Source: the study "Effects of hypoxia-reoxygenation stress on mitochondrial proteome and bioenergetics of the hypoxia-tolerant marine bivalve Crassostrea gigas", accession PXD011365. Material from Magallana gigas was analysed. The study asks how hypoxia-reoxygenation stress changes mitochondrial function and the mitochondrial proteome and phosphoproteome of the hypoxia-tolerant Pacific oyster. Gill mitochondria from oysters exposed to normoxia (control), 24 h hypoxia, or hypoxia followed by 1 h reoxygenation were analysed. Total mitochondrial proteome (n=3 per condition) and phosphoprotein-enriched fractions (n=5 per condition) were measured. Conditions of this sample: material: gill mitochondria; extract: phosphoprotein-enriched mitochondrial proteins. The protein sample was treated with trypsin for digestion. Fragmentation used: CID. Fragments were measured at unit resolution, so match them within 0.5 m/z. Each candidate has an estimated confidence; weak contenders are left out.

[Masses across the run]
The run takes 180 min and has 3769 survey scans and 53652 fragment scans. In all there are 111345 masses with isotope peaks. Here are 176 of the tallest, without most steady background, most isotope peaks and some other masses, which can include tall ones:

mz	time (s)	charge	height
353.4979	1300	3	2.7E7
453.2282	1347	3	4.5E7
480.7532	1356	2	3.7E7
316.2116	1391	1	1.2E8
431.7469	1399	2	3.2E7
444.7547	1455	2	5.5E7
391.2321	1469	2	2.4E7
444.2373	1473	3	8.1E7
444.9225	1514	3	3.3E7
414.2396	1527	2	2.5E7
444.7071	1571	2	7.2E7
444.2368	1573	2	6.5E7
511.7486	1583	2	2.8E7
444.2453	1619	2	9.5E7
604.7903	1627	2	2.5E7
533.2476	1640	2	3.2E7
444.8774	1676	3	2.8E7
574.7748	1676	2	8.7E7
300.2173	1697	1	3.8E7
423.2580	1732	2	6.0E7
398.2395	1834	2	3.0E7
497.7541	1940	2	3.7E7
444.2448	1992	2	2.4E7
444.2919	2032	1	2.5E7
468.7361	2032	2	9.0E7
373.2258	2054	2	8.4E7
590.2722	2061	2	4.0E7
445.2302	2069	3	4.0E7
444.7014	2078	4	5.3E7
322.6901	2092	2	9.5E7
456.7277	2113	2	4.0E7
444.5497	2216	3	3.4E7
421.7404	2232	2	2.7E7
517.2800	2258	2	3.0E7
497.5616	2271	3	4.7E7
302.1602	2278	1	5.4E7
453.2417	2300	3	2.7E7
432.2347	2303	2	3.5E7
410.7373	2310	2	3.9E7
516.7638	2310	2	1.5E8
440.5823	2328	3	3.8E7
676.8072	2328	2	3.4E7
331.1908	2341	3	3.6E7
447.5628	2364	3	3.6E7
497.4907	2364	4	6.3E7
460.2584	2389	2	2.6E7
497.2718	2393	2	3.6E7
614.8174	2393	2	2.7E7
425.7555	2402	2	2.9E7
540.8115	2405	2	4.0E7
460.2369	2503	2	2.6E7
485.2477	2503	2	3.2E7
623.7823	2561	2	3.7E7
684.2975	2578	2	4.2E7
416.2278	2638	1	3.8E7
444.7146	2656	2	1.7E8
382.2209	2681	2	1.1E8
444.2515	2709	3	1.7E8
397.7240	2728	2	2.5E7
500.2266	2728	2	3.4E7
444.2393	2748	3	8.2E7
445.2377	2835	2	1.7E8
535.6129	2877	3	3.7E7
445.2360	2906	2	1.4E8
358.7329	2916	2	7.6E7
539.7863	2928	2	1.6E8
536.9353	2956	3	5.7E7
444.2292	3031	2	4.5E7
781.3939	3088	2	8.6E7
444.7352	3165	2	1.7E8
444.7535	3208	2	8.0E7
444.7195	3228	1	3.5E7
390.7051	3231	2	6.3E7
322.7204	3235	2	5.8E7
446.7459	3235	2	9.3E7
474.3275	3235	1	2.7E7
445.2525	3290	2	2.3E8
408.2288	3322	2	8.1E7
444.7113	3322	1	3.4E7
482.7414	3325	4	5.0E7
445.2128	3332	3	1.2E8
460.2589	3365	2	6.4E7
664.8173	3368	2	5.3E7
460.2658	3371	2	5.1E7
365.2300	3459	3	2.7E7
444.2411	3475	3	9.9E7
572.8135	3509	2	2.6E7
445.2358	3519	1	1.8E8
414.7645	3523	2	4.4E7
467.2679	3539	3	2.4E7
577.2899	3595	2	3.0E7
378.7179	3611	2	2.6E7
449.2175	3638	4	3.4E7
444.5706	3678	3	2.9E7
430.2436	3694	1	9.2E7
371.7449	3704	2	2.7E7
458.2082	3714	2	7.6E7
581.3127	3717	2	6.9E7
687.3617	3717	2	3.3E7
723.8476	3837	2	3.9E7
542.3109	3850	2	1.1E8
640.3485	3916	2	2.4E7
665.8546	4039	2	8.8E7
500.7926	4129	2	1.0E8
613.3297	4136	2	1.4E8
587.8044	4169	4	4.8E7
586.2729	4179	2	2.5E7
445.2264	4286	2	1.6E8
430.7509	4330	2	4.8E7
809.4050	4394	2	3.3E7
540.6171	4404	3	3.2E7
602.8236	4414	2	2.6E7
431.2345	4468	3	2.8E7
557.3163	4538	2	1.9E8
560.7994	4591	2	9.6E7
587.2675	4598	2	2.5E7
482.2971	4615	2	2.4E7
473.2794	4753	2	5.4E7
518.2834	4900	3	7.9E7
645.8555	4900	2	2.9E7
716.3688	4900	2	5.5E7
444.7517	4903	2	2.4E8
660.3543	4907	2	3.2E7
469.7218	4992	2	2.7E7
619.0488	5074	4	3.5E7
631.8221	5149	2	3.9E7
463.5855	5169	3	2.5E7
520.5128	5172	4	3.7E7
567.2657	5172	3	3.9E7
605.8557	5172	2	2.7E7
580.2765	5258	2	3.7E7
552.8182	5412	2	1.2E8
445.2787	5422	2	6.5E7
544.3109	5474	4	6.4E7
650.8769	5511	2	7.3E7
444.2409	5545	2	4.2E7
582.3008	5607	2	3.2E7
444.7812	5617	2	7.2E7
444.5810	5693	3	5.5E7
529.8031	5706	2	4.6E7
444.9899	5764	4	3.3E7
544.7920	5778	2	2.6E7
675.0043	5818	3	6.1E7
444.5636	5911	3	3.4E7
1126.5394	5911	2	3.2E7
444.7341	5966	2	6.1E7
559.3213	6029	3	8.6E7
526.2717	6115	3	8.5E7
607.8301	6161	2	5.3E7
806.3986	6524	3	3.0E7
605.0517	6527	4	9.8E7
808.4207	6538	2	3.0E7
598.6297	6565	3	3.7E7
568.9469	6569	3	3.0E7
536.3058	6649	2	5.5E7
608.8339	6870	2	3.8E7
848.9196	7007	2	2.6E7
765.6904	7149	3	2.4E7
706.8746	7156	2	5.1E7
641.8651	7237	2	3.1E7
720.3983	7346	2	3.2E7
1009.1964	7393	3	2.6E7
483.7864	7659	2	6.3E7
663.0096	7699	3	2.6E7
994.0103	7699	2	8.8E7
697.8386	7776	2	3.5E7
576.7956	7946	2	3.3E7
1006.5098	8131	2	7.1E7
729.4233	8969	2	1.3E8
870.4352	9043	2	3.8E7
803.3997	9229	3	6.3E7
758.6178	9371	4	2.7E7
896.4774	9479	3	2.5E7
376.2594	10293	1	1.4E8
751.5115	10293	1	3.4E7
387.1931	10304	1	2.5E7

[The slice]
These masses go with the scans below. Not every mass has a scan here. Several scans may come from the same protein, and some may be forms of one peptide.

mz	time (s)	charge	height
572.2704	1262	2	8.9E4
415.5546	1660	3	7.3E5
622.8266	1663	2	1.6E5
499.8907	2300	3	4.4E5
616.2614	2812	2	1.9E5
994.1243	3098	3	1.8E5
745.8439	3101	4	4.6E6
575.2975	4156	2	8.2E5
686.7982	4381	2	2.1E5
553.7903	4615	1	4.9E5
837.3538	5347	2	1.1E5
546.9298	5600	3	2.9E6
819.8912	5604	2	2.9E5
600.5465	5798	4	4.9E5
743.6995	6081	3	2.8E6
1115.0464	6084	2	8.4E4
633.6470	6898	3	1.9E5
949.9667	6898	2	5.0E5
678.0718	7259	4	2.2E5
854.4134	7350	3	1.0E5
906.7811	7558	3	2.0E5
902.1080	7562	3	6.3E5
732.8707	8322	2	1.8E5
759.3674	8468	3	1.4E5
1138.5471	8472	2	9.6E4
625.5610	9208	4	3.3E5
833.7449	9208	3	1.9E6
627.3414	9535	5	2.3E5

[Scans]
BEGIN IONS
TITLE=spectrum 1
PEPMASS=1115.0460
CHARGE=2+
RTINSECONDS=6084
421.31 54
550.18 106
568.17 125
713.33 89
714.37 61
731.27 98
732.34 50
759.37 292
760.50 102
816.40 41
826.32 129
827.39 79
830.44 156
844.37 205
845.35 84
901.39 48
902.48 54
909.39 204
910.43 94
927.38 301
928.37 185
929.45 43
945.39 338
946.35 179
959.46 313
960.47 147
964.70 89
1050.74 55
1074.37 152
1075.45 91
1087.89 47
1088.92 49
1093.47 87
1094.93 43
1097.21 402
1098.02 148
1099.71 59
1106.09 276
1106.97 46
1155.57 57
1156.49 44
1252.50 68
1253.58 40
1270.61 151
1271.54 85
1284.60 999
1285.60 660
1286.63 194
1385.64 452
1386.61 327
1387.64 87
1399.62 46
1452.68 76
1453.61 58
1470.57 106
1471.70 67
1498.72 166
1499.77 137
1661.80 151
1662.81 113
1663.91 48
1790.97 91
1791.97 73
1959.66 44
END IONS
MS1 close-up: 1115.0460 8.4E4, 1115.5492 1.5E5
ID: ETAHEYLTPIDEAPSGMLVR (confidence 0.99)
Ions assigned:
* 421.31 = b4-H2O
* 550.18 = b5-H2O
* 568.17 = b5
* 713.33 = b6-H2O
* 731.27 = b6
* 732.34 = b6 13C
* 759.37 = y7
* 760.50 = y7 13C
* 816.40 = a7
* 826.32 = b7-H2O
* 827.39 = b7-H2O 13C
* 830.44 = y8
* 844.37 = b7
* 845.35 = b7 13C
* 927.38 = b8-H2O
* 928.37 = b8-H2O 13C
* 945.39 = b8
* 946.35 = b8 13C
* 959.46 = y9
* 960.47 = y9 13C
* 964.70 = y17 2+
* 1050.74 = y19 2+
* 1074.37 = y10
* 1075.45 = y10 13C
* 1106.09 = precursor-H2O 2+
* 1155.57 = b10
* 1156.49 = b10 13C
* 1252.50 = b11-H2O
* 1253.58 = b11-H2O 13C
* 1270.61 = b11
* 1271.54 = b11 13C
* 1284.60 = y12
* 1285.60 = y12 13C
* 1385.64 = y13
* 1386.61 = y13 13C
* 1399.62 = b12
* 1452.68 = b13-H2O
* 1470.57 = b13
* 1471.70 = b13 13C
* 1498.72 = y14
* 1499.77 = y14 13C
* 1661.80 = y15
* 1662.81 = y15 13C
* 1790.97 = y16
* 1791.97 = y16 13C

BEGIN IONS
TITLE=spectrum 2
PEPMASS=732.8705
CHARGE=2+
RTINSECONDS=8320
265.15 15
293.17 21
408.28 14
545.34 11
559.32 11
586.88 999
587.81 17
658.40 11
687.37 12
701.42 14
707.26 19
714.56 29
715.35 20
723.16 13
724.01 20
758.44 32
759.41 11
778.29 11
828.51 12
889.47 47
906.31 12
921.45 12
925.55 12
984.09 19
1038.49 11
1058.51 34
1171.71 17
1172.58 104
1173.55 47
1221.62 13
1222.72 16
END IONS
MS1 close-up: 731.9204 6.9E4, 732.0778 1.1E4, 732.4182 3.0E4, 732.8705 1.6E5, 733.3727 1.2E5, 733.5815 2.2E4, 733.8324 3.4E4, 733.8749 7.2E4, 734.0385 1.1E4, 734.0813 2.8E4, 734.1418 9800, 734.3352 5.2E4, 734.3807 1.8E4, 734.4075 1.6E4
ID: YEPWMAQWILK (confidence 0.99)
Ions assigned:
* 293.17 = b2
* 559.32 = y4
* 586.88 = y9 2+
* 707.26 = b5
* 758.44 = y6
* 759.41 = y6 13C
* 778.29 = b6
* 889.47 = y7
* 906.31 = b7
* 1058.51 = y8-NH3
* 1172.58 = y9
* 1173.55 = y9 13C

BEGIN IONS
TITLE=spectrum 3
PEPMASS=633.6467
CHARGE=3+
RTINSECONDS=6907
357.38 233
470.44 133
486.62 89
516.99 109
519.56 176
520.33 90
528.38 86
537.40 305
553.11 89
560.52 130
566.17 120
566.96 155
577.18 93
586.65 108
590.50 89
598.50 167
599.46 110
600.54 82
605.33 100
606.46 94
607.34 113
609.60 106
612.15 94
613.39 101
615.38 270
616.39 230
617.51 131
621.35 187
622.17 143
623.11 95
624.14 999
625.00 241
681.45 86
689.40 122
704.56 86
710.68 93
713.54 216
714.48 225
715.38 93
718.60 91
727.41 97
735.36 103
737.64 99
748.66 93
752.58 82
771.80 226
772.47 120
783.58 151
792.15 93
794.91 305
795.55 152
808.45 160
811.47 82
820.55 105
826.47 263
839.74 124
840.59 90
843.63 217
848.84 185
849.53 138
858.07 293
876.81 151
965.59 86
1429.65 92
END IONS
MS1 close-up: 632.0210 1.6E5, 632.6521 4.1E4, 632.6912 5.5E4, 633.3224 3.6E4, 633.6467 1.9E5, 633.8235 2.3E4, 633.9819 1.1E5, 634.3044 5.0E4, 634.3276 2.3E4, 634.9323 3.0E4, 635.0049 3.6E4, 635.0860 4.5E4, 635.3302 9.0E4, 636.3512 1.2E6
ID: ALYDYTVTEEDELPLK (confidence 0.99)
Ions assigned:
* 357.38 = y3
* 470.44 = y4
* 537.40 = y9 2+
* 599.46 = y5
* 714.48 = y6
* 727.41 = b6
* 808.45 = b7-H2O
* 811.47 = b14-H2O 2+
* 820.55 = b14 2+
* 826.47 = b7
* 843.63 = y7
* 858.07 = y14 2+
* 1429.65 = b12

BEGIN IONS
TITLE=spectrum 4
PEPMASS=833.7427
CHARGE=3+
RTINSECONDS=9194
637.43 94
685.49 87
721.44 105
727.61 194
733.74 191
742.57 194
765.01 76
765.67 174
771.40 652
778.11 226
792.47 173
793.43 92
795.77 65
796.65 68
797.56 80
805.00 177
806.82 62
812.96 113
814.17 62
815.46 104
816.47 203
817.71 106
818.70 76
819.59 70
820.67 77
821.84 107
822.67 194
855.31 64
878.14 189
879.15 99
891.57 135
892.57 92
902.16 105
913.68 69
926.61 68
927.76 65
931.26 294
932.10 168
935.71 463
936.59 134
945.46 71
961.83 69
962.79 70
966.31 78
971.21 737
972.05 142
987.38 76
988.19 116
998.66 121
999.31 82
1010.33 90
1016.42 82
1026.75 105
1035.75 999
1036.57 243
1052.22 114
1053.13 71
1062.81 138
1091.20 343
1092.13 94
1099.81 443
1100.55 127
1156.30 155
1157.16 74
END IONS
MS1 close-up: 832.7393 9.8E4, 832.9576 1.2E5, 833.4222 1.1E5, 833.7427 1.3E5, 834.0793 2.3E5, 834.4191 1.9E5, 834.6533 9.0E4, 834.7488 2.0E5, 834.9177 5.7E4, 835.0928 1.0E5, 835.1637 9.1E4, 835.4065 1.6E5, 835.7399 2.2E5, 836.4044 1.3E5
ID: GMLQEADSLADLHNLVADNLMTK (confidence 0.99)
Ions assigned:
* 721.44 = y6
* 742.57 = y13 2+
* 771.40 = y21 3+
* 778.11 = y14 2+
* 792.47 = y7
* 793.43 = y7 13C
* 805.00 = b15 2+
* 878.14 = y16 2+
* 891.57 = y8
* 892.57 = y8 13C
* 935.71 = y17 2+
* 945.46 = b9
* 971.21 = y18 2+
* 1016.42 = b10
* 1035.75 = y19 2+
* 1099.81 = y20 2+
* 1100.55 = y10-H2O
* 1156.30 = y21 2+

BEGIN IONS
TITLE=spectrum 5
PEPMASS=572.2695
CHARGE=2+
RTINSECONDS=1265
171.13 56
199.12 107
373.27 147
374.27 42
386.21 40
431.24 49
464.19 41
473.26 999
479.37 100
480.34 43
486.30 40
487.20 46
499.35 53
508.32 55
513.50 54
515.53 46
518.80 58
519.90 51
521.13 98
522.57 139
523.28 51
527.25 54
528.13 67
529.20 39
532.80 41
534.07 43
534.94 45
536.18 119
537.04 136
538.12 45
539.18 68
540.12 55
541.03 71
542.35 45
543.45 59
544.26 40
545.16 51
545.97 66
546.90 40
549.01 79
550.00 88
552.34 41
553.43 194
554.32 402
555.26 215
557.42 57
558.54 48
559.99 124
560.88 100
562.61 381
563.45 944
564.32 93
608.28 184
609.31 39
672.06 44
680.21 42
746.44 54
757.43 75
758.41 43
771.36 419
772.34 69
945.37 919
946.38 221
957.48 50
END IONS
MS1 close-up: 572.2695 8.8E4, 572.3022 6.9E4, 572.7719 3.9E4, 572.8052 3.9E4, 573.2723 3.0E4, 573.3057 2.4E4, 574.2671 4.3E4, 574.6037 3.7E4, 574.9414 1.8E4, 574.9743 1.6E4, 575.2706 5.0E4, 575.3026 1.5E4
ID: VVC[+71.0371]YSGSTEK (confidence 0.90)
Ions assigned:
* 171.13 = a2
* 199.12 = b2
* 373.27 = b3
* 374.27 = b3 13C
* 386.21 = y7 2+
* 464.19 = y4
* 473.26 = y8 2+
* 508.32 = a4
* 521.13 = y5
* 522.57 = y9 2+
* 536.18 = b4
* 563.45 = precursor-H2O 2+
* 608.28 = y6
* 609.31 = y6 13C
* 680.21 = b6
* 771.36 = y7
* 772.34 = y7 13C
* 945.37 = y8
* 946.38 = y8 13C

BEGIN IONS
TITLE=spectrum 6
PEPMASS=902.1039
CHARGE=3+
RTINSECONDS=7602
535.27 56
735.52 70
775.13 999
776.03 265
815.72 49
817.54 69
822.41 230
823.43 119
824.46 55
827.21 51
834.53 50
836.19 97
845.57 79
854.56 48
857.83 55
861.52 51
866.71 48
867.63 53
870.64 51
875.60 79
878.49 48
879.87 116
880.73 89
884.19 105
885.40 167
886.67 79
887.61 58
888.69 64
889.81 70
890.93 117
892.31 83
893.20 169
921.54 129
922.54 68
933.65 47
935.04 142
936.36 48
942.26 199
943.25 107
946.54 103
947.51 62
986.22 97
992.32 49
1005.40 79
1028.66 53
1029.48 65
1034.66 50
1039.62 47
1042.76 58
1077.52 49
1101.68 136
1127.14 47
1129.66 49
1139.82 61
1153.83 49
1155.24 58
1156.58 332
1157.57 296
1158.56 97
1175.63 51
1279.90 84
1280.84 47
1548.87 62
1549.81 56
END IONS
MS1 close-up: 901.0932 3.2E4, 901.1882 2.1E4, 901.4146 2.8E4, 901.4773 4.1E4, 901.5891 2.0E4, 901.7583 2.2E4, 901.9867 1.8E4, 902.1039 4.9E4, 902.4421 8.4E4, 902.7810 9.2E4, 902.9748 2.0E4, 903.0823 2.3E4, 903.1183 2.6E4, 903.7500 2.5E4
ID: FHLQYQEPIPC[+57.0215]EQLVSSLC[+57.0215]DLK (confidence 0.99)
Ions assigned:
* 535.27 = y4
* 735.52 = y6
* 775.13 = y13 2+
* 817.54 = b6
* 822.41 = y7
* 823.43 = y7 13C
* 836.19 = b13 2+
* 879.87 = y15 2+
* 892.31 = b14 2+
* 921.54 = y8
* 922.54 = y8 13C
* 942.26 = b15 2+
* 946.54 = b7
* 947.51 = b7 13C
* 1034.66 = y9
* 1156.58 = b9
* 1157.57 = b9 13C
* 1279.90 = b21 2+
* 1548.87 = y13
* 1549.81 = y13 13C

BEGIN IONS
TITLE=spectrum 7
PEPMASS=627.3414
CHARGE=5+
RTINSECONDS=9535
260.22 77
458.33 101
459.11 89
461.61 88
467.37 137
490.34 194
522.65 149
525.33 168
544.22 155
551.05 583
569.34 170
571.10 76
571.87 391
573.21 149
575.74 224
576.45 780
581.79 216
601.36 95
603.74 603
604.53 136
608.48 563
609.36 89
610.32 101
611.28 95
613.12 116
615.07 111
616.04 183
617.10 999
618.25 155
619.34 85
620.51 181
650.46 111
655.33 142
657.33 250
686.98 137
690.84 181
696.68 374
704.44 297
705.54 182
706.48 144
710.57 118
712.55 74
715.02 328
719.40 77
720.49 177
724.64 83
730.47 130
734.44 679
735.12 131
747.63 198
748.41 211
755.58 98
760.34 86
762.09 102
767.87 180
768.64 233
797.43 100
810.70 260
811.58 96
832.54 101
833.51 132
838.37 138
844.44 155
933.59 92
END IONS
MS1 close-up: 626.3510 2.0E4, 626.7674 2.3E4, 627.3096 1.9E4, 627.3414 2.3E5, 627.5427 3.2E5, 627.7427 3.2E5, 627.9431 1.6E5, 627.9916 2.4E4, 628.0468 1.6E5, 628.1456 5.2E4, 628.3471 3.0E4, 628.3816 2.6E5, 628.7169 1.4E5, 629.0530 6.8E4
ID: HLAVLDKQEDEIKHTISEITQTITELK (confidence 0.90)
Ions assigned:
* 260.22 = y2
* 490.34 = y4
* 696.68 = b12 2+ or b18 3+
* 704.44 = y6
* 734.44 = b19 3+
* 832.54 = y7
* 933.59 = y8

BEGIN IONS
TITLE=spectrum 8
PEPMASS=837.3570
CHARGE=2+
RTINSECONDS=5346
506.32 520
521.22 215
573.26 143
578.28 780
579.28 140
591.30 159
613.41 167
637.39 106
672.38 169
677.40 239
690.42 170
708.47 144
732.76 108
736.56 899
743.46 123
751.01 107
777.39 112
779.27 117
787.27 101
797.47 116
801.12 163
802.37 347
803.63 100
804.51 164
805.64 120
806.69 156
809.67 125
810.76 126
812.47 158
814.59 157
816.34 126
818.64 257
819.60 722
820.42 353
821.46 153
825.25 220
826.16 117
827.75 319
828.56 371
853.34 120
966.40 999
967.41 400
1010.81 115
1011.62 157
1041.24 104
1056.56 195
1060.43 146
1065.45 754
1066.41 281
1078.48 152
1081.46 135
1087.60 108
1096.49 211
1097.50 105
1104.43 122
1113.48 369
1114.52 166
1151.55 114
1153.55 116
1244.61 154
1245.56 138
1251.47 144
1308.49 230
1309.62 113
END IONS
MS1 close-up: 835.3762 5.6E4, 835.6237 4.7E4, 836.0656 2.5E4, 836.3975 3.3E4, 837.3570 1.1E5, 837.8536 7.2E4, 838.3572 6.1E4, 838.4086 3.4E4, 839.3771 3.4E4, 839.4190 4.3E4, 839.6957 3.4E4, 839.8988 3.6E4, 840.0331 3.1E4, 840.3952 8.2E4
ID: TTYGWVEC[+57.0215]VGC[+57.0215]ADR (confidence 0.99)
Ions assigned:
* 521.22 = y4
* 578.28 = y5
* 579.28 = y5 13C
* 591.30 = b5-H2O
* 677.40 = y6
* 690.42 = b6-H2O
* 708.47 = b6
* 736.56 = y12 2+
* 828.56 = precursor-H2O 2+
* 966.40 = y8
* 967.41 = y8 13C
* 1065.45 = y9
* 1066.41 = y9 13C
* 1078.48 = b9-H2O
* 1096.49 = b9
* 1097.50 = b9 13C
* 1153.55 = b10
* 1251.47 = y10
* 1308.49 = y11
* 1309.62 = y11 13C

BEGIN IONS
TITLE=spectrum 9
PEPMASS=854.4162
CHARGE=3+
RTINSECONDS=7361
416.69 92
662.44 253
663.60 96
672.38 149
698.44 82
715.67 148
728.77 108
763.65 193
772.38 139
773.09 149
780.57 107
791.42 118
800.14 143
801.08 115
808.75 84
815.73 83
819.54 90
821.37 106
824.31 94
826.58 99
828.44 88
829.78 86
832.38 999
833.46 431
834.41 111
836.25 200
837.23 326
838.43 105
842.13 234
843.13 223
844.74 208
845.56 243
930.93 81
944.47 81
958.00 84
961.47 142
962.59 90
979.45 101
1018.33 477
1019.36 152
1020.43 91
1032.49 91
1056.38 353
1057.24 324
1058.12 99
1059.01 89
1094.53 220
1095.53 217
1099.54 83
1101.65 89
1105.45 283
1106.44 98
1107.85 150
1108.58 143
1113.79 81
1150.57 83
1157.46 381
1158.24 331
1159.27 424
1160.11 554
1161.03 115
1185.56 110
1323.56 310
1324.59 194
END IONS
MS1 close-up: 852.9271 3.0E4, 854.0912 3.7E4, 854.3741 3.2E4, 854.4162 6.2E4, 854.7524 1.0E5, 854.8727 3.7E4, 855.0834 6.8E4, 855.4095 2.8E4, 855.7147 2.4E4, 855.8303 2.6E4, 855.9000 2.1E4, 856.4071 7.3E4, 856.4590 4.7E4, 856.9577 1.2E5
ID: ERDIALNMLETGLSGEPC[+57.0215]EVTAR (confidence 0.99)
Ions assigned:
* 416.69 = y7 2+
* 672.38 = b12 2+
* 698.44 = b6
* 728.77 = b13 2+
* 772.38 = b14 2+
* 832.38 = y7
* 833.46 = y7 13C
* 961.47 = y8
* 962.59 = y8 13C
* 1018.33 = y9
* 1019.36 = y9 13C
* 1056.38 = b9
* 1105.45 = y10
* 1106.44 = y10 13C
* 1107.85 = b20 2+
* 1185.56 = b10

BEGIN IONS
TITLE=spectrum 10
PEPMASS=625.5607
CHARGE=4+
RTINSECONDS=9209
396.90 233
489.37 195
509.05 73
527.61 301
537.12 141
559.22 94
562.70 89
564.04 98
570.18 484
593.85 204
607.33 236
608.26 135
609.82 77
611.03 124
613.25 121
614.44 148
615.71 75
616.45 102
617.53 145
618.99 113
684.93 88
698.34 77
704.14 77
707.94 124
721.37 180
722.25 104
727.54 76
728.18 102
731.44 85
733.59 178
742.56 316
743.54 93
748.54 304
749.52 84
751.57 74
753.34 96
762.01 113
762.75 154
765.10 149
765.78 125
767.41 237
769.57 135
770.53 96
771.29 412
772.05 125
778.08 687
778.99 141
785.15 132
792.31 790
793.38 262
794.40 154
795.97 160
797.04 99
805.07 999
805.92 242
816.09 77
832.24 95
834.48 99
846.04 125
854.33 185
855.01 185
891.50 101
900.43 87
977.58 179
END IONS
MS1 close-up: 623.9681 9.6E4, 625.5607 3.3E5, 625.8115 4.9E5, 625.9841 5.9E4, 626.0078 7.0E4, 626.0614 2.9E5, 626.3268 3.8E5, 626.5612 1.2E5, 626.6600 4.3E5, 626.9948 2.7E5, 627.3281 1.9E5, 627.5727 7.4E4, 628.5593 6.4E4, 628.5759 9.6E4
The same neutral mass as scan 4, at another charge and at about the same time. Recurring here: that scan's b15 2+, y6, y7, y8, y13 2+, y14 2+ and y21 3+.
ID: GMLQEADSLADLHNLVADNLMTK (confidence 0.99)
Ions assigned:
* 559.22 = b5
* 721.37 = y6
* 722.25 = y6 13C
* 742.56 = y13 2+
* 748.54 = b14 2+
* 771.29 = y21 3+
* 778.08 = y14 2+
* 792.31 = y7
* 793.38 = y7 13C
* 805.07 = b15 2+
* 832.24 = b8
* 834.48 = y15 2+
* 854.33 = b16 2+
* 891.50 = y8

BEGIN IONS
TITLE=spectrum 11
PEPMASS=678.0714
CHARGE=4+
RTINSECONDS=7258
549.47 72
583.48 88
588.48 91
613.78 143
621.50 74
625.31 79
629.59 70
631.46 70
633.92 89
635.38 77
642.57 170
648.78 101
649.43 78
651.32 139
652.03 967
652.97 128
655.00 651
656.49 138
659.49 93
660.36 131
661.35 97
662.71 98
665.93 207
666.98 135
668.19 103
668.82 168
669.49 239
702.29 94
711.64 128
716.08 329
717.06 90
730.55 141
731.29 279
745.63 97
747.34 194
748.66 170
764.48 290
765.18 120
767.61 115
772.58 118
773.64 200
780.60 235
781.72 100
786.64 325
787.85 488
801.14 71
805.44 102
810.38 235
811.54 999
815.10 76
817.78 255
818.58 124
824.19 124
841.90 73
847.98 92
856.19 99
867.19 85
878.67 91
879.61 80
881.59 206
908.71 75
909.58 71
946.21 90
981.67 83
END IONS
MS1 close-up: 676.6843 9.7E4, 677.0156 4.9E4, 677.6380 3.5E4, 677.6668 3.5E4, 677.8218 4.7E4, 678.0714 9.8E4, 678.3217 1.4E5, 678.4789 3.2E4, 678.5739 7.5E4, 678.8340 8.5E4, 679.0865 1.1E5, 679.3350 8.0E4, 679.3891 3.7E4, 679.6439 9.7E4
ID: YNLWGIAEDSEEYNELIKPC[+57.0215]HK at M+1 (confidence 0.90); or YN[+0.9840]LWGIAEDSEEYNELIKPC[+57.0215]HK (confidence 0.05)
Either deamidation, or the instrument picked a heavier isotope.
Ions assigned, taking the likeliest candidate:
* 655.00 = y16 3+
* 669.49 = y5
* 716.08 = y11 2+
* 747.34 = b6
* 780.60 = y12 2+
* 811.54 = y20 3+
* 824.19 = y13 2+
* 881.59 = y14 2+
* 946.21 = y15 2+
* 981.67 = y16 2+

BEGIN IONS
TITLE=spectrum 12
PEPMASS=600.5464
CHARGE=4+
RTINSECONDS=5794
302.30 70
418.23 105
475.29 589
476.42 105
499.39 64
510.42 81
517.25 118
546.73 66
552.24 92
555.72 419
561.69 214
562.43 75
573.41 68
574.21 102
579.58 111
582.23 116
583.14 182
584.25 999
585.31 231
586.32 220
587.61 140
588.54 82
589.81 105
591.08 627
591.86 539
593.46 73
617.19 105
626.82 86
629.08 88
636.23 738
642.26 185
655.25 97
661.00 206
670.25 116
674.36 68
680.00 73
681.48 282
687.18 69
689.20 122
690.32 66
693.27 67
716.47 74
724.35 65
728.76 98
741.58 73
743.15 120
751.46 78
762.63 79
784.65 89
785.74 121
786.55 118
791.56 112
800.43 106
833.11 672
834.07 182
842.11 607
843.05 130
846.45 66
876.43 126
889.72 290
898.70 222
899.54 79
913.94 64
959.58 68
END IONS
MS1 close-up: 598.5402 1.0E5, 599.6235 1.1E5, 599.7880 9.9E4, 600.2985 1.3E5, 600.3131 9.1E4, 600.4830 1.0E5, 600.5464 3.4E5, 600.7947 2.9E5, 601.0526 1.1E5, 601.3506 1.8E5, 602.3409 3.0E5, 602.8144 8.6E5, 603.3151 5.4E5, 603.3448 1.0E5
ID: KWNEFLDKGNEYGTIQGGWR at M+1 (confidence 0.98)
Ions assigned:
* 302.30 = y5 2+
* 418.23 = y3
* 475.29 = y4
* 476.42 = y4 13C
* 584.25 = y10 2+
* 617.19 = b10 2+
* 642.26 = b16 3+
* 681.48 = b11 2+
* 716.47 = y6
* 724.35 = y13-H2O 2+
* 791.56 = b13 2+
* 800.43 = b6-H2O or y7-NH3
* 833.11 = b14-H2O 2+
* 842.11 = b14 2+
* 898.70 = b15 2+

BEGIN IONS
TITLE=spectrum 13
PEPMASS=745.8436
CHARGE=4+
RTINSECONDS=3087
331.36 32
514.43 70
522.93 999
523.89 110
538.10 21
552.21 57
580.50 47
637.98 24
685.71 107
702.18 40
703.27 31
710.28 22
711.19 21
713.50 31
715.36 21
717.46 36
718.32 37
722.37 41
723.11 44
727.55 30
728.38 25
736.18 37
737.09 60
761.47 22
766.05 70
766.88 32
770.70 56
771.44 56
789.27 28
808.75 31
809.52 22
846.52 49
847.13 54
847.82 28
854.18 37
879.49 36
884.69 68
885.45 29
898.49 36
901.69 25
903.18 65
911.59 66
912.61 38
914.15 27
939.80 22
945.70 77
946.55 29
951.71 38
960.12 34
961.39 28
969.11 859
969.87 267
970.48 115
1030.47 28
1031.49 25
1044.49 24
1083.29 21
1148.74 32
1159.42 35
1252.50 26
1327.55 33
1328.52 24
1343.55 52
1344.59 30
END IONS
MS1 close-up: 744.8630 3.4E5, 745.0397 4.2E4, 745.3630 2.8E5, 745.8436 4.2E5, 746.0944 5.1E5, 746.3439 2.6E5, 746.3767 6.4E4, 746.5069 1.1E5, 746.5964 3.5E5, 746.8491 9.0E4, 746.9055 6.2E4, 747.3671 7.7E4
ID: [+42.0106]-AEAENKPTAEEDLHEDDPNYRAPAQK (confidence 0.99)
Ions assigned:
* 522.93 = y9 2+
* 911.59 = b16 2+
* 969.11 = b17 2+
* 1044.49 = y9
* 1148.74 = y20 2+
* 1327.55 = b12
* 1328.52 = b12 13C

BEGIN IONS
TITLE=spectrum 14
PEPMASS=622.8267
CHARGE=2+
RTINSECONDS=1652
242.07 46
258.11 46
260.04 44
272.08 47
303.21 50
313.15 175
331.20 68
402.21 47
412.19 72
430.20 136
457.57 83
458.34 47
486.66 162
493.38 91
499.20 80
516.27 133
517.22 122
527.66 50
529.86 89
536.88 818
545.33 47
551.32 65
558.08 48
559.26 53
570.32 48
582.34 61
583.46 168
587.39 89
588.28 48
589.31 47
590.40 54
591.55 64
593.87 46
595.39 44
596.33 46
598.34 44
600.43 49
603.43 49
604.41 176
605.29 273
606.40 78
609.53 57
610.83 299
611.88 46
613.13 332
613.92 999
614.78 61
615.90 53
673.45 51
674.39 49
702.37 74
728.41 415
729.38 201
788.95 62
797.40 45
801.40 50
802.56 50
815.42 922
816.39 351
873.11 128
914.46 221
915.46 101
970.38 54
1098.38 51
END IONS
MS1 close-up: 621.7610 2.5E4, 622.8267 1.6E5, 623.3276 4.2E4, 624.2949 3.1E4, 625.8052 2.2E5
ID: GDSAVSPDQLKK (confidence 0.99)
Ions assigned:
* 242.07 = b3-H2O
* 258.11 = y2-NH3
* 260.04 = b3
* 313.15 = b4-H2O
* 331.20 = b4
* 402.21 = a5
* 412.19 = b5-H2O
* 430.20 = b5
* 493.38 = y9 2+
* 516.27 = y4
* 517.22 = b6
* 536.88 = y10 2+
* 596.33 = b7-H2O
* 613.92 = precursor-H2O 2+
* 728.41 = y6
* 729.38 = y6 13C
* 797.40 = y7-H2O
* 815.42 = y7
* 816.39 = y7 13C
* 914.46 = y8
* 915.46 = y8 13C
* 970.38 = b10
* 1098.38 = b11

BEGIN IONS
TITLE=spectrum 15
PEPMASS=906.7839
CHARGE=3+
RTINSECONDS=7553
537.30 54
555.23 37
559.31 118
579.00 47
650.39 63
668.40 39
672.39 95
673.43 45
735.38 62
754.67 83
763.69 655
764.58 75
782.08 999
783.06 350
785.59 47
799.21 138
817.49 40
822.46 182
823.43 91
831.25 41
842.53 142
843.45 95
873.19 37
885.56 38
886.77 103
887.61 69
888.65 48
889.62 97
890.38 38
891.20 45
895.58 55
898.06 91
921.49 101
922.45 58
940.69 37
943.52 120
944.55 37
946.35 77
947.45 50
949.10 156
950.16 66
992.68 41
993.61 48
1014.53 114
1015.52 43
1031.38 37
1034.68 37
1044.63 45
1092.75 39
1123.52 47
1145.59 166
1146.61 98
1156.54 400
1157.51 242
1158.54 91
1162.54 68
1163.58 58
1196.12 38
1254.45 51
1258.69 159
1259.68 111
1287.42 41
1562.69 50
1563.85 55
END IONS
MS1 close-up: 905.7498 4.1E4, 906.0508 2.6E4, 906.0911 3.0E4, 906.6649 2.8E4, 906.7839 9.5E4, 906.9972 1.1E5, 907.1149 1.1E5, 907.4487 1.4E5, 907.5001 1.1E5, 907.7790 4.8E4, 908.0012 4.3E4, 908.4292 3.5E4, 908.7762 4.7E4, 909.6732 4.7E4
ID: FHLQYQEPIPC[+71.0371]EQLVSSLC[+57.0215]DLK (confidence 0.40)
Ions assigned:
* 579.00 = b9 2+
* 672.39 = b5-NH3
* 673.43 = b5-NH3 13C
* 735.38 = y6
* 782.08 = y13 2+
* 817.49 = b6
* 822.46 = y7
* 823.43 = y7 13C
* 886.77 = y15 2+
* 921.49 = y8
* 922.45 = y8 13C
* 946.35 = b7
* 947.45 = b7 13C
* 949.10 = b15 2+
* 992.68 = b16 2+
* 1034.68 = y9
* 1092.75 = b18 2+
* 1145.59 = y10-NH3
* 1146.61 = y10-NH3 13C
* 1156.54 = b9
* 1157.51 = b9 13C
* 1162.54 = y10
* 1163.58 = y10 13C
* 1562.69 = y13
* 1563.85 = y13 13C

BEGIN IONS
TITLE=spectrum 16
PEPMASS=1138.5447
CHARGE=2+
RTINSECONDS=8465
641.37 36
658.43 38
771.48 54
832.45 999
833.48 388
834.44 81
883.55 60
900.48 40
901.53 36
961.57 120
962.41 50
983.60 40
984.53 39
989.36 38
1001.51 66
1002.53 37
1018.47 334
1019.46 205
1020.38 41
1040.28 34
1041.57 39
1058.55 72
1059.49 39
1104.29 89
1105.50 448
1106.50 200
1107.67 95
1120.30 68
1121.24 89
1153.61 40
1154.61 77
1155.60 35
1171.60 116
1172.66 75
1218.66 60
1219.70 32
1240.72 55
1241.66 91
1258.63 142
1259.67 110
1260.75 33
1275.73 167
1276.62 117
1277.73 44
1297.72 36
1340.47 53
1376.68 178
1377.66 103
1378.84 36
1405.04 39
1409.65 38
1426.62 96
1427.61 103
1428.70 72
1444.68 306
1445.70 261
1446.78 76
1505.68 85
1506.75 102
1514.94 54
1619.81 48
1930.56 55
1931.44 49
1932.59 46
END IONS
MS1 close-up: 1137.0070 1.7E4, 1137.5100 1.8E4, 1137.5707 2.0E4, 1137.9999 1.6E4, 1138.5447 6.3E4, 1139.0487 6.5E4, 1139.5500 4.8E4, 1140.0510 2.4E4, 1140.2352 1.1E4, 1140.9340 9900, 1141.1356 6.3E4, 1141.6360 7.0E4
Relative to scan 9, this peptide measures about 285.15 Da lighter. Recurring here: that scan's y7, y8, y9 and y10. Shifted by that mass: that scan's b9 to 771.48 (b7 here), b10 to 900.48 (b8 here).
ID: DIALNMLETGLSGEPC[+57.0215]EVTAR (confidence 0.99)
Ions assigned:
* 641.37 = b6-NH3
* 658.43 = b6
* 771.48 = b7
* 832.45 = y7
* 833.48 = y7 13C
* 883.55 = b8-NH3
* 900.48 = b8
* 961.57 = y8
* 962.41 = y8 13C
* 983.60 = b9-H2O
* 1001.51 = b9
* 1002.53 = b9 13C
* 1018.47 = y9
* 1019.46 = y9 13C
* 1041.57 = b10-NH3
* 1058.55 = b10
* 1059.49 = b10 13C
* 1105.50 = y10
* 1106.50 = y10 13C
* 1153.61 = b11-H2O
* 1154.61 = b11-NH3
* 1155.60 = b11-NH3 13C
* 1171.60 = b11
* 1172.66 = b11 13C
* 1218.66 = y11
* 1219.70 = y11 13C
* 1240.72 = b12-H2O
* 1241.66 = b12-NH3
* 1258.63 = b12
* 1259.67 = b12 13C
* 1275.73 = y12
* 1276.62 = y12 13C
* 1297.72 = b13-H2O
* 1376.68 = y13
* 1377.66 = y13 13C
* 1426.62 = b14-H2O
* 1427.61 = b14-NH3
* 1428.70 = b14-NH3 13C
* 1444.68 = b14
* 1445.70 = b14 13C
* 1505.68 = y14

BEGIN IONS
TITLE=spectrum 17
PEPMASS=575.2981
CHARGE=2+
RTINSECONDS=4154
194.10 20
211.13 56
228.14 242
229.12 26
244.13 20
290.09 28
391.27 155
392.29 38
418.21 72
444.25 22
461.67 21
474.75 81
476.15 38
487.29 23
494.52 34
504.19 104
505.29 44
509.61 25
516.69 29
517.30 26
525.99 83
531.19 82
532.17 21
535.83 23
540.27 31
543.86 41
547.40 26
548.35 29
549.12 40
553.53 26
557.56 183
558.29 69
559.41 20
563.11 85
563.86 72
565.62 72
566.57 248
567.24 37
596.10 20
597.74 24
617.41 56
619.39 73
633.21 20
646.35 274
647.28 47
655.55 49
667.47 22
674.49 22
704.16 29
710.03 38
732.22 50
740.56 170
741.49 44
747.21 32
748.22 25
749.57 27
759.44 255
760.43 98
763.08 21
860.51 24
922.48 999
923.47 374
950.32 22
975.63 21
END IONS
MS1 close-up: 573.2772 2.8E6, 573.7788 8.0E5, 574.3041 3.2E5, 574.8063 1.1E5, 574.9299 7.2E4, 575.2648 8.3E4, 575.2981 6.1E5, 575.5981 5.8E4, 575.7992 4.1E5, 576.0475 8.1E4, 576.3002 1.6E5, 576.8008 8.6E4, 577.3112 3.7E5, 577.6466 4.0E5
ID: VQYIDLQDR (confidence 0.99)
Ions assigned:
* 211.13 = b2-NH3
* 228.14 = b2
* 290.09 = y2
* 391.27 = b3
* 392.29 = b3 13C
* 418.21 = y3
* 487.29 = b4-NH3
* 504.19 = b4
* 505.29 = b4 13C
* 525.99 = y8 2+
* 531.19 = y4
* 532.17 = y4 13C
* 566.57 = precursor-H2O 2+
* 619.39 = b5
* 646.35 = y5
* 647.28 = y5 13C
* 759.44 = y6
* 760.43 = y6 13C
* 860.51 = b7
* 922.48 = y7
* 923.47 = y7 13C
* 975.63 = b8

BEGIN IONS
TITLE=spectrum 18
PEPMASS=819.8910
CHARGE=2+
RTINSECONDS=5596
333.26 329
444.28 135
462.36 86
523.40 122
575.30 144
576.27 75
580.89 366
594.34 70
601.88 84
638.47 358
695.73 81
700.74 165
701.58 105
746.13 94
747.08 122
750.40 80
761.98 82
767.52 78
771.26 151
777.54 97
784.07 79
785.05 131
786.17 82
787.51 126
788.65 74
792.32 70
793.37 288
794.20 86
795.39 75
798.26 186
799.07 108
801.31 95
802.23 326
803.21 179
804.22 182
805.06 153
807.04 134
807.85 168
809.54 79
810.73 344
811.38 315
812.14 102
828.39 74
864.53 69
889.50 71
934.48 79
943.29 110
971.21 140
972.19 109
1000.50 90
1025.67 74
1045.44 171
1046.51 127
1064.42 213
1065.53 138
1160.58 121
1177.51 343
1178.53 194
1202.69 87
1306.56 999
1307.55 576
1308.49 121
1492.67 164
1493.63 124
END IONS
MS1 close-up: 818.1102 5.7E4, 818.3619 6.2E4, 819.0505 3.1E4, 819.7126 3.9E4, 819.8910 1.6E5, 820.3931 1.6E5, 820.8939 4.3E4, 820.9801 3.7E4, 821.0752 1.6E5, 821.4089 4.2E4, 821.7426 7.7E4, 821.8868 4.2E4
ID: FTDDDRNSILEWK (confidence 0.99)
Ions assigned:
* 333.26 = y2
* 444.28 = y3-H2O
* 462.36 = y3
* 523.40 = y8 2+
* 575.30 = y4
* 580.89 = y9 2+
* 594.34 = b5
* 638.47 = y10 2+
* 695.73 = y11 2+
* 750.40 = b6
* 810.73 = precursor-H2O 2+
* 889.50 = y7
* 934.48 = b8-NH3
* 1045.44 = y8
* 1046.51 = y8 13C
* 1064.42 = b9
* 1065.53 = b9 13C
* 1160.58 = y9
* 1177.51 = b10
* 1178.53 = b10 13C
* 1306.56 = b11
* 1307.55 = b11 13C
* 1492.67 = b12
* 1493.63 = b12 13C

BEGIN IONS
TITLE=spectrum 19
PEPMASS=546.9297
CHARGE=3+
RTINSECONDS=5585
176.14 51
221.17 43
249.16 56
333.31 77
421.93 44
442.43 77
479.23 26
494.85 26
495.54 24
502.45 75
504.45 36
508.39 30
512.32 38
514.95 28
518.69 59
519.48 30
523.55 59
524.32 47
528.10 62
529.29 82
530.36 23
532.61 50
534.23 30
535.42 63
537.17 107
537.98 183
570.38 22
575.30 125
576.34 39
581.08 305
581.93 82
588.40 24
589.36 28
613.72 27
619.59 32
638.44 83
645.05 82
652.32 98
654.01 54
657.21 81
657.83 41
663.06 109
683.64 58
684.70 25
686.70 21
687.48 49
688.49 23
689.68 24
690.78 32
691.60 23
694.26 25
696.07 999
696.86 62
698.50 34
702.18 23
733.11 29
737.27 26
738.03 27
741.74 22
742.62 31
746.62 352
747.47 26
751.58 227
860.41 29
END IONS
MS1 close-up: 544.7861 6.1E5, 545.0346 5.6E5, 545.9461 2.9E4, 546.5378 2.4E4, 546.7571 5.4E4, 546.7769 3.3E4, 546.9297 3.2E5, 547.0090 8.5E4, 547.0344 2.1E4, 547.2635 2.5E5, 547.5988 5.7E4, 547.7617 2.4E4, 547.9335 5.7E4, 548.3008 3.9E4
Same neutral mass as scan 18, in a different charge state and at about the same time. The peaks in common include that scan's y2, y4, y9 2+, y10 2+ and y11 2+.
ID: FTDDDRNSILEWK (confidence 0.99)
Ions assigned:
* 221.17 = a2
* 249.16 = b2
* 333.31 = y2
* 479.23 = b4
* 575.30 = y4
* 576.34 = y4 13C
* 581.08 = y9 2+
* 638.44 = y10 2+
* 645.05 = b11-H2O 2+
* 696.07 = y11 2+
* 746.62 = y12 2+

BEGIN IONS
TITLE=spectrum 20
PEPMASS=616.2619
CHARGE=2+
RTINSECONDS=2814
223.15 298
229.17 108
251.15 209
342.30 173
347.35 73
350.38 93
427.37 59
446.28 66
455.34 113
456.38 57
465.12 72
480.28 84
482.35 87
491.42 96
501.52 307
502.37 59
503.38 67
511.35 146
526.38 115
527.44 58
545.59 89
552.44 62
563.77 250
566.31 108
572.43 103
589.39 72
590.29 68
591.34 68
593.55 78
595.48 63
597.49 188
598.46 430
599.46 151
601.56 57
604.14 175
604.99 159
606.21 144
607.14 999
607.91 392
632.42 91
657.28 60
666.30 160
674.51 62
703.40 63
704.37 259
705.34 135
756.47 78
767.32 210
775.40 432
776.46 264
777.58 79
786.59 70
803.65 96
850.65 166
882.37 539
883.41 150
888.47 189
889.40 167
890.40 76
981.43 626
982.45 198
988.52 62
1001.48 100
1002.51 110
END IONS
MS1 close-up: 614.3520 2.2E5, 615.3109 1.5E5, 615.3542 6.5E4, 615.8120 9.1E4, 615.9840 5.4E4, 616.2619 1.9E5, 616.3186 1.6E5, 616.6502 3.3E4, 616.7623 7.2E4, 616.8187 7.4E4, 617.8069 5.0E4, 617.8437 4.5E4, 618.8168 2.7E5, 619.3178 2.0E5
ID: SYVDTGESMDK (confidence 0.99)
Ions assigned:
* 223.15 = a2
* 251.15 = b2
* 465.12 = b4
* 480.28 = y4
* 491.42 = y9 2+
* 566.31 = b5
* 591.34 = y5-H2O
* 607.14 = precursor-H2O 2+
* 666.30 = y6
* 767.32 = y7
* 882.37 = y8
* 883.41 = y8 13C
* 981.43 = y9
* 982.45 = y9 13C

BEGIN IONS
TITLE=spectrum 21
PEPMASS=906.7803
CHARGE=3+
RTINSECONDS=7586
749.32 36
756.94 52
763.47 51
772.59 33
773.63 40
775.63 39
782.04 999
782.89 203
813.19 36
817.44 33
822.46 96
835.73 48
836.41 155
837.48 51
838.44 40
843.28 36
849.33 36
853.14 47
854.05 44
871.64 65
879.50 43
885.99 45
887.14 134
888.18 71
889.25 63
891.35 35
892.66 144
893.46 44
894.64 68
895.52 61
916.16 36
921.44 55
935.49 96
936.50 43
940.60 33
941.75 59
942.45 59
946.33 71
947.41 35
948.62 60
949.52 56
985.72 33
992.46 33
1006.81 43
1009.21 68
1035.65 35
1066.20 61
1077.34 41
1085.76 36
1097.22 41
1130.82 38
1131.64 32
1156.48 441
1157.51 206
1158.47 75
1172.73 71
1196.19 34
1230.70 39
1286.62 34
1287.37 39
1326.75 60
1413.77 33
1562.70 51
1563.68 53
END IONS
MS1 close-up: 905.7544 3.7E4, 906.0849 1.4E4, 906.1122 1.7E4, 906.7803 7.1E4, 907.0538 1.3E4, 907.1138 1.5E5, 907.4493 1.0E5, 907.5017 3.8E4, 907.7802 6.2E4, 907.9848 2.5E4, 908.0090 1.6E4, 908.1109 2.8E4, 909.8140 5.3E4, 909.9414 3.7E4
Against scan 6, this peptide measures about 14.03 Da heavier. Shared peaks include that scan's b6, b7, b9 and b14 2+. Moved by the same mass, divided by the ion's charge: that scan's y6 to 749.32, y7 to 836.41, y8 to 935.49, y13 to 1562.70, y13 2+ to 782.04.
ID: FHLQYQEPIPC[+57.0215]EQLVSSLC[+71.0371]DLK (confidence 0.85)
Ions assigned:
* 749.32 = y6
* 782.04 = y13 2+
* 817.44 = b6
* 836.41 = y7
* 837.48 = y7 13C
* 887.14 = y15 2+
* 892.66 = b14 2+
* 935.49 = y8
* 936.50 = y8 13C
* 946.33 = b7
* 947.41 = b7 13C
* 1156.48 = b9
* 1157.51 = b9 13C
* 1413.77 = b11
* 1562.70 = y13
* 1563.68 = y13 13C

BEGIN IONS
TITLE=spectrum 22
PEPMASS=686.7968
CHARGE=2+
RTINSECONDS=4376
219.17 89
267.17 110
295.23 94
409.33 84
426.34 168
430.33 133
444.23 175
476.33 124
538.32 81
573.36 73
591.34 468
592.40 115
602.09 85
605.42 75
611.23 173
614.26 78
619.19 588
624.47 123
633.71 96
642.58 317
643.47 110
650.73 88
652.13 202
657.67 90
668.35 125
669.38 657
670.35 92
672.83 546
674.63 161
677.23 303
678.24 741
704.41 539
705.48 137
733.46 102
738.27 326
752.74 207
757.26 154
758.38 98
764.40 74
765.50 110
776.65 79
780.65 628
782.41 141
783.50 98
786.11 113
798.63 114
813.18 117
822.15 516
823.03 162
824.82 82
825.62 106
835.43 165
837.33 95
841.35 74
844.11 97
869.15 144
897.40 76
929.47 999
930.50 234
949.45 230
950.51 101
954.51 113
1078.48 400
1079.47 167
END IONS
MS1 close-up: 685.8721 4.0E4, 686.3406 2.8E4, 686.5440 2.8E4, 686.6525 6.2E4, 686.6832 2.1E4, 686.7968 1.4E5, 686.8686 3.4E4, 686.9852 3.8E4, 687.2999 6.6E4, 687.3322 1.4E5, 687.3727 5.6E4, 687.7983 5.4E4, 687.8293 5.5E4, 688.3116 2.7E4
ID: YMENMIDTEAR (confidence 0.99)
Ions assigned:
* 267.17 = a2
* 295.23 = b2
* 476.33 = y4
* 538.32 = b4
* 573.36 = y5-H2O
* 591.34 = y5
* 592.40 = y5 13C
* 605.42 = y10 2+
* 669.38 = b5
* 670.35 = b5 13C
* 678.24 = precursor-H2O 2+
* 704.41 = y6
* 705.48 = y6 13C
* 764.40 = b6-H2O
* 782.41 = b6
* 835.43 = y7
* 897.40 = b7
* 949.45 = y8
* 950.51 = y8 13C
* 1078.48 = y9
* 1079.47 = y9 13C

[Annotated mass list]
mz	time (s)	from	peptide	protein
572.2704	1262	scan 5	VVC[+71.0371]YSGSTEK	Glycine--tRNA ligase (K1QBV3)
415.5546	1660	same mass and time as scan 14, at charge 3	GDSAVSPDQLKK	Protein kinase C and casein kinase substrate in neurons protein 2 (A0A8W8NFN1)
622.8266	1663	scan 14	GDSAVSPDQLKK	Protein kinase C and casein kinase substrate in neurons protein 2 (A0A8W8NFN1)
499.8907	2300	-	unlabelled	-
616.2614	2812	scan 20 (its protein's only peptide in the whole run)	SYVDTGESMDK	N-acetylserotonin O-methyltransferase-like protein (A0A8W8KPS6) (rests on one peptide)
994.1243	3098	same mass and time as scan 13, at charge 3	[+42.0106]-AEAENKPTAEEDLHEDDPNYRAPAQK	Rho GDP-dissociation inhibitor 3 (A0A8W8LTW2)
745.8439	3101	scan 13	[+42.0106]-AEAENKPTAEEDLHEDDPNYRAPAQK	Rho GDP-dissociation inhibitor 3 (A0A8W8LTW2)
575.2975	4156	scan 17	VQYIDLQDR	ABC1 atypical kinase-like domain-containing protein (A0A8W8MYX9)
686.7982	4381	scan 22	YMENMIDTEAR	AAA+ ATPase domain-containing protein (A0A8W8KEP7)
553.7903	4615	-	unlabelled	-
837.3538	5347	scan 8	TTYGWVEC[+57.0215]VGC[+57.0215]ADR	Glycine--tRNA ligase (K1QBV3)
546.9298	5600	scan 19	FTDDDRNSILEWK	Rho GDP-dissociation inhibitor 3 (A0A8W8LTW2)
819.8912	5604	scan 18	FTDDDRNSILEWK	Rho GDP-dissociation inhibitor 3 (A0A8W8LTW2)
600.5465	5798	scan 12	KWNEFLDKGNEYGTIQGGWR at M+1	Protein kinase C and casein kinase substrate in neurons protein 2 (A0A8W8NFN1)
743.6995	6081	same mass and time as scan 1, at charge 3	ETAHEYLTPIDEAPSGMLVR	Rho GDP-dissociation inhibitor 3 (A0A8W8LTW2)
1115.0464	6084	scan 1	ETAHEYLTPIDEAPSGMLVR	Rho GDP-dissociation inhibitor 3 (A0A8W8LTW2)
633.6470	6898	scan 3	ALYDYTVTEEDELPLK	Protein kinase C and casein kinase substrate in neurons protein 2 (A0A8W8NFN1)
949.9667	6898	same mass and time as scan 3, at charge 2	ALYDYTVTEEDELPLK	Protein kinase C and casein kinase substrate in neurons protein 2 (A0A8W8NFN1)
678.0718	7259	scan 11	YNLWGIAEDSEEYNELIKPC[+57.0215]HK at M+1	ABC1 atypical kinase-like domain-containing protein (A0A8W8MYX9)
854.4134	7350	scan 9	ERDIALNMLETGLSGEPC[+57.0215]EVTAR	Large ribosomal subunit protein uL29m (K1RCJ5)
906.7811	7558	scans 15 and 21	FHLQYQEPIPC[+57.0215]EQLVSSLC[+71.0371]DLK	Proteasome subunit alpha type (A0A8W8HWN1)
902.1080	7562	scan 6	FHLQYQEPIPC[+57.0215]EQLVSSLC[+57.0215]DLK	Proteasome subunit alpha type (A0A8W8HWN1)
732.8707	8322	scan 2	YEPWMAQWILK	Large ribosomal subunit protein uL29m (K1RCJ5)
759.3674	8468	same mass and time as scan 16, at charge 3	DIALNMLETGLSGEPC[+57.0215]EVTAR	Large ribosomal subunit protein uL29m (K1RCJ5)
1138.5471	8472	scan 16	DIALNMLETGLSGEPC[+57.0215]EVTAR	Large ribosomal subunit protein uL29m (K1RCJ5)
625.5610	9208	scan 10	GMLQEADSLADLHNLVADNLMTK	Protein kinase C and casein kinase substrate in neurons protein 2 (A0A8W8NFN1)
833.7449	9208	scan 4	GMLQEADSLADLHNLVADNLMTK	Protein kinase C and casein kinase substrate in neurons protein 2 (A0A8W8NFN1)
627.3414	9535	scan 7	HLAVLDKQEDEIKHTISEITQTITELK	a variant or close relative of Glycine--tRNA ligase (K1QBV3)

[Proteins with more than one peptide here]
- Scans 1, 13, 18 and 19: 3 peptides of Rho GDP-dissociation inhibitor 3 (A0A8W8LTW2, Magallana gigas). These scans cover residues 11-36, 164-183 and 192-204 of its 215 residues.
- Scans 2, 9 and 16: 3 peptides of Large ribosomal subunit protein uL29m (CGI_10025661, K1RCJ5, Magallana gigas). These scans cover residues 289-311 and 342-352 of its 405 residues.
- Scans 3, 4, 10, 12 and 14: 4 peptides of Protein kinase C and casein kinase substrate in neurons protein 2 (A0A8W8NFN1, Magallana gigas). These scans cover residues 62-104, 174-185 and 572-587 of its 623 residues.
- Scans 5, 7 and 8: 3 peptides of Glycine--tRNA ligase (CGI_10023418, K1QBV3, Magallana gigas) or of its close relatives.
- Scans 11 and 17: 2 peptides of ABC1 atypical kinase-like domain-containing protein (A0A8W8MYX9, Magallana gigas). These scans cover residues 106-127 and 228-236 of its 645 residues.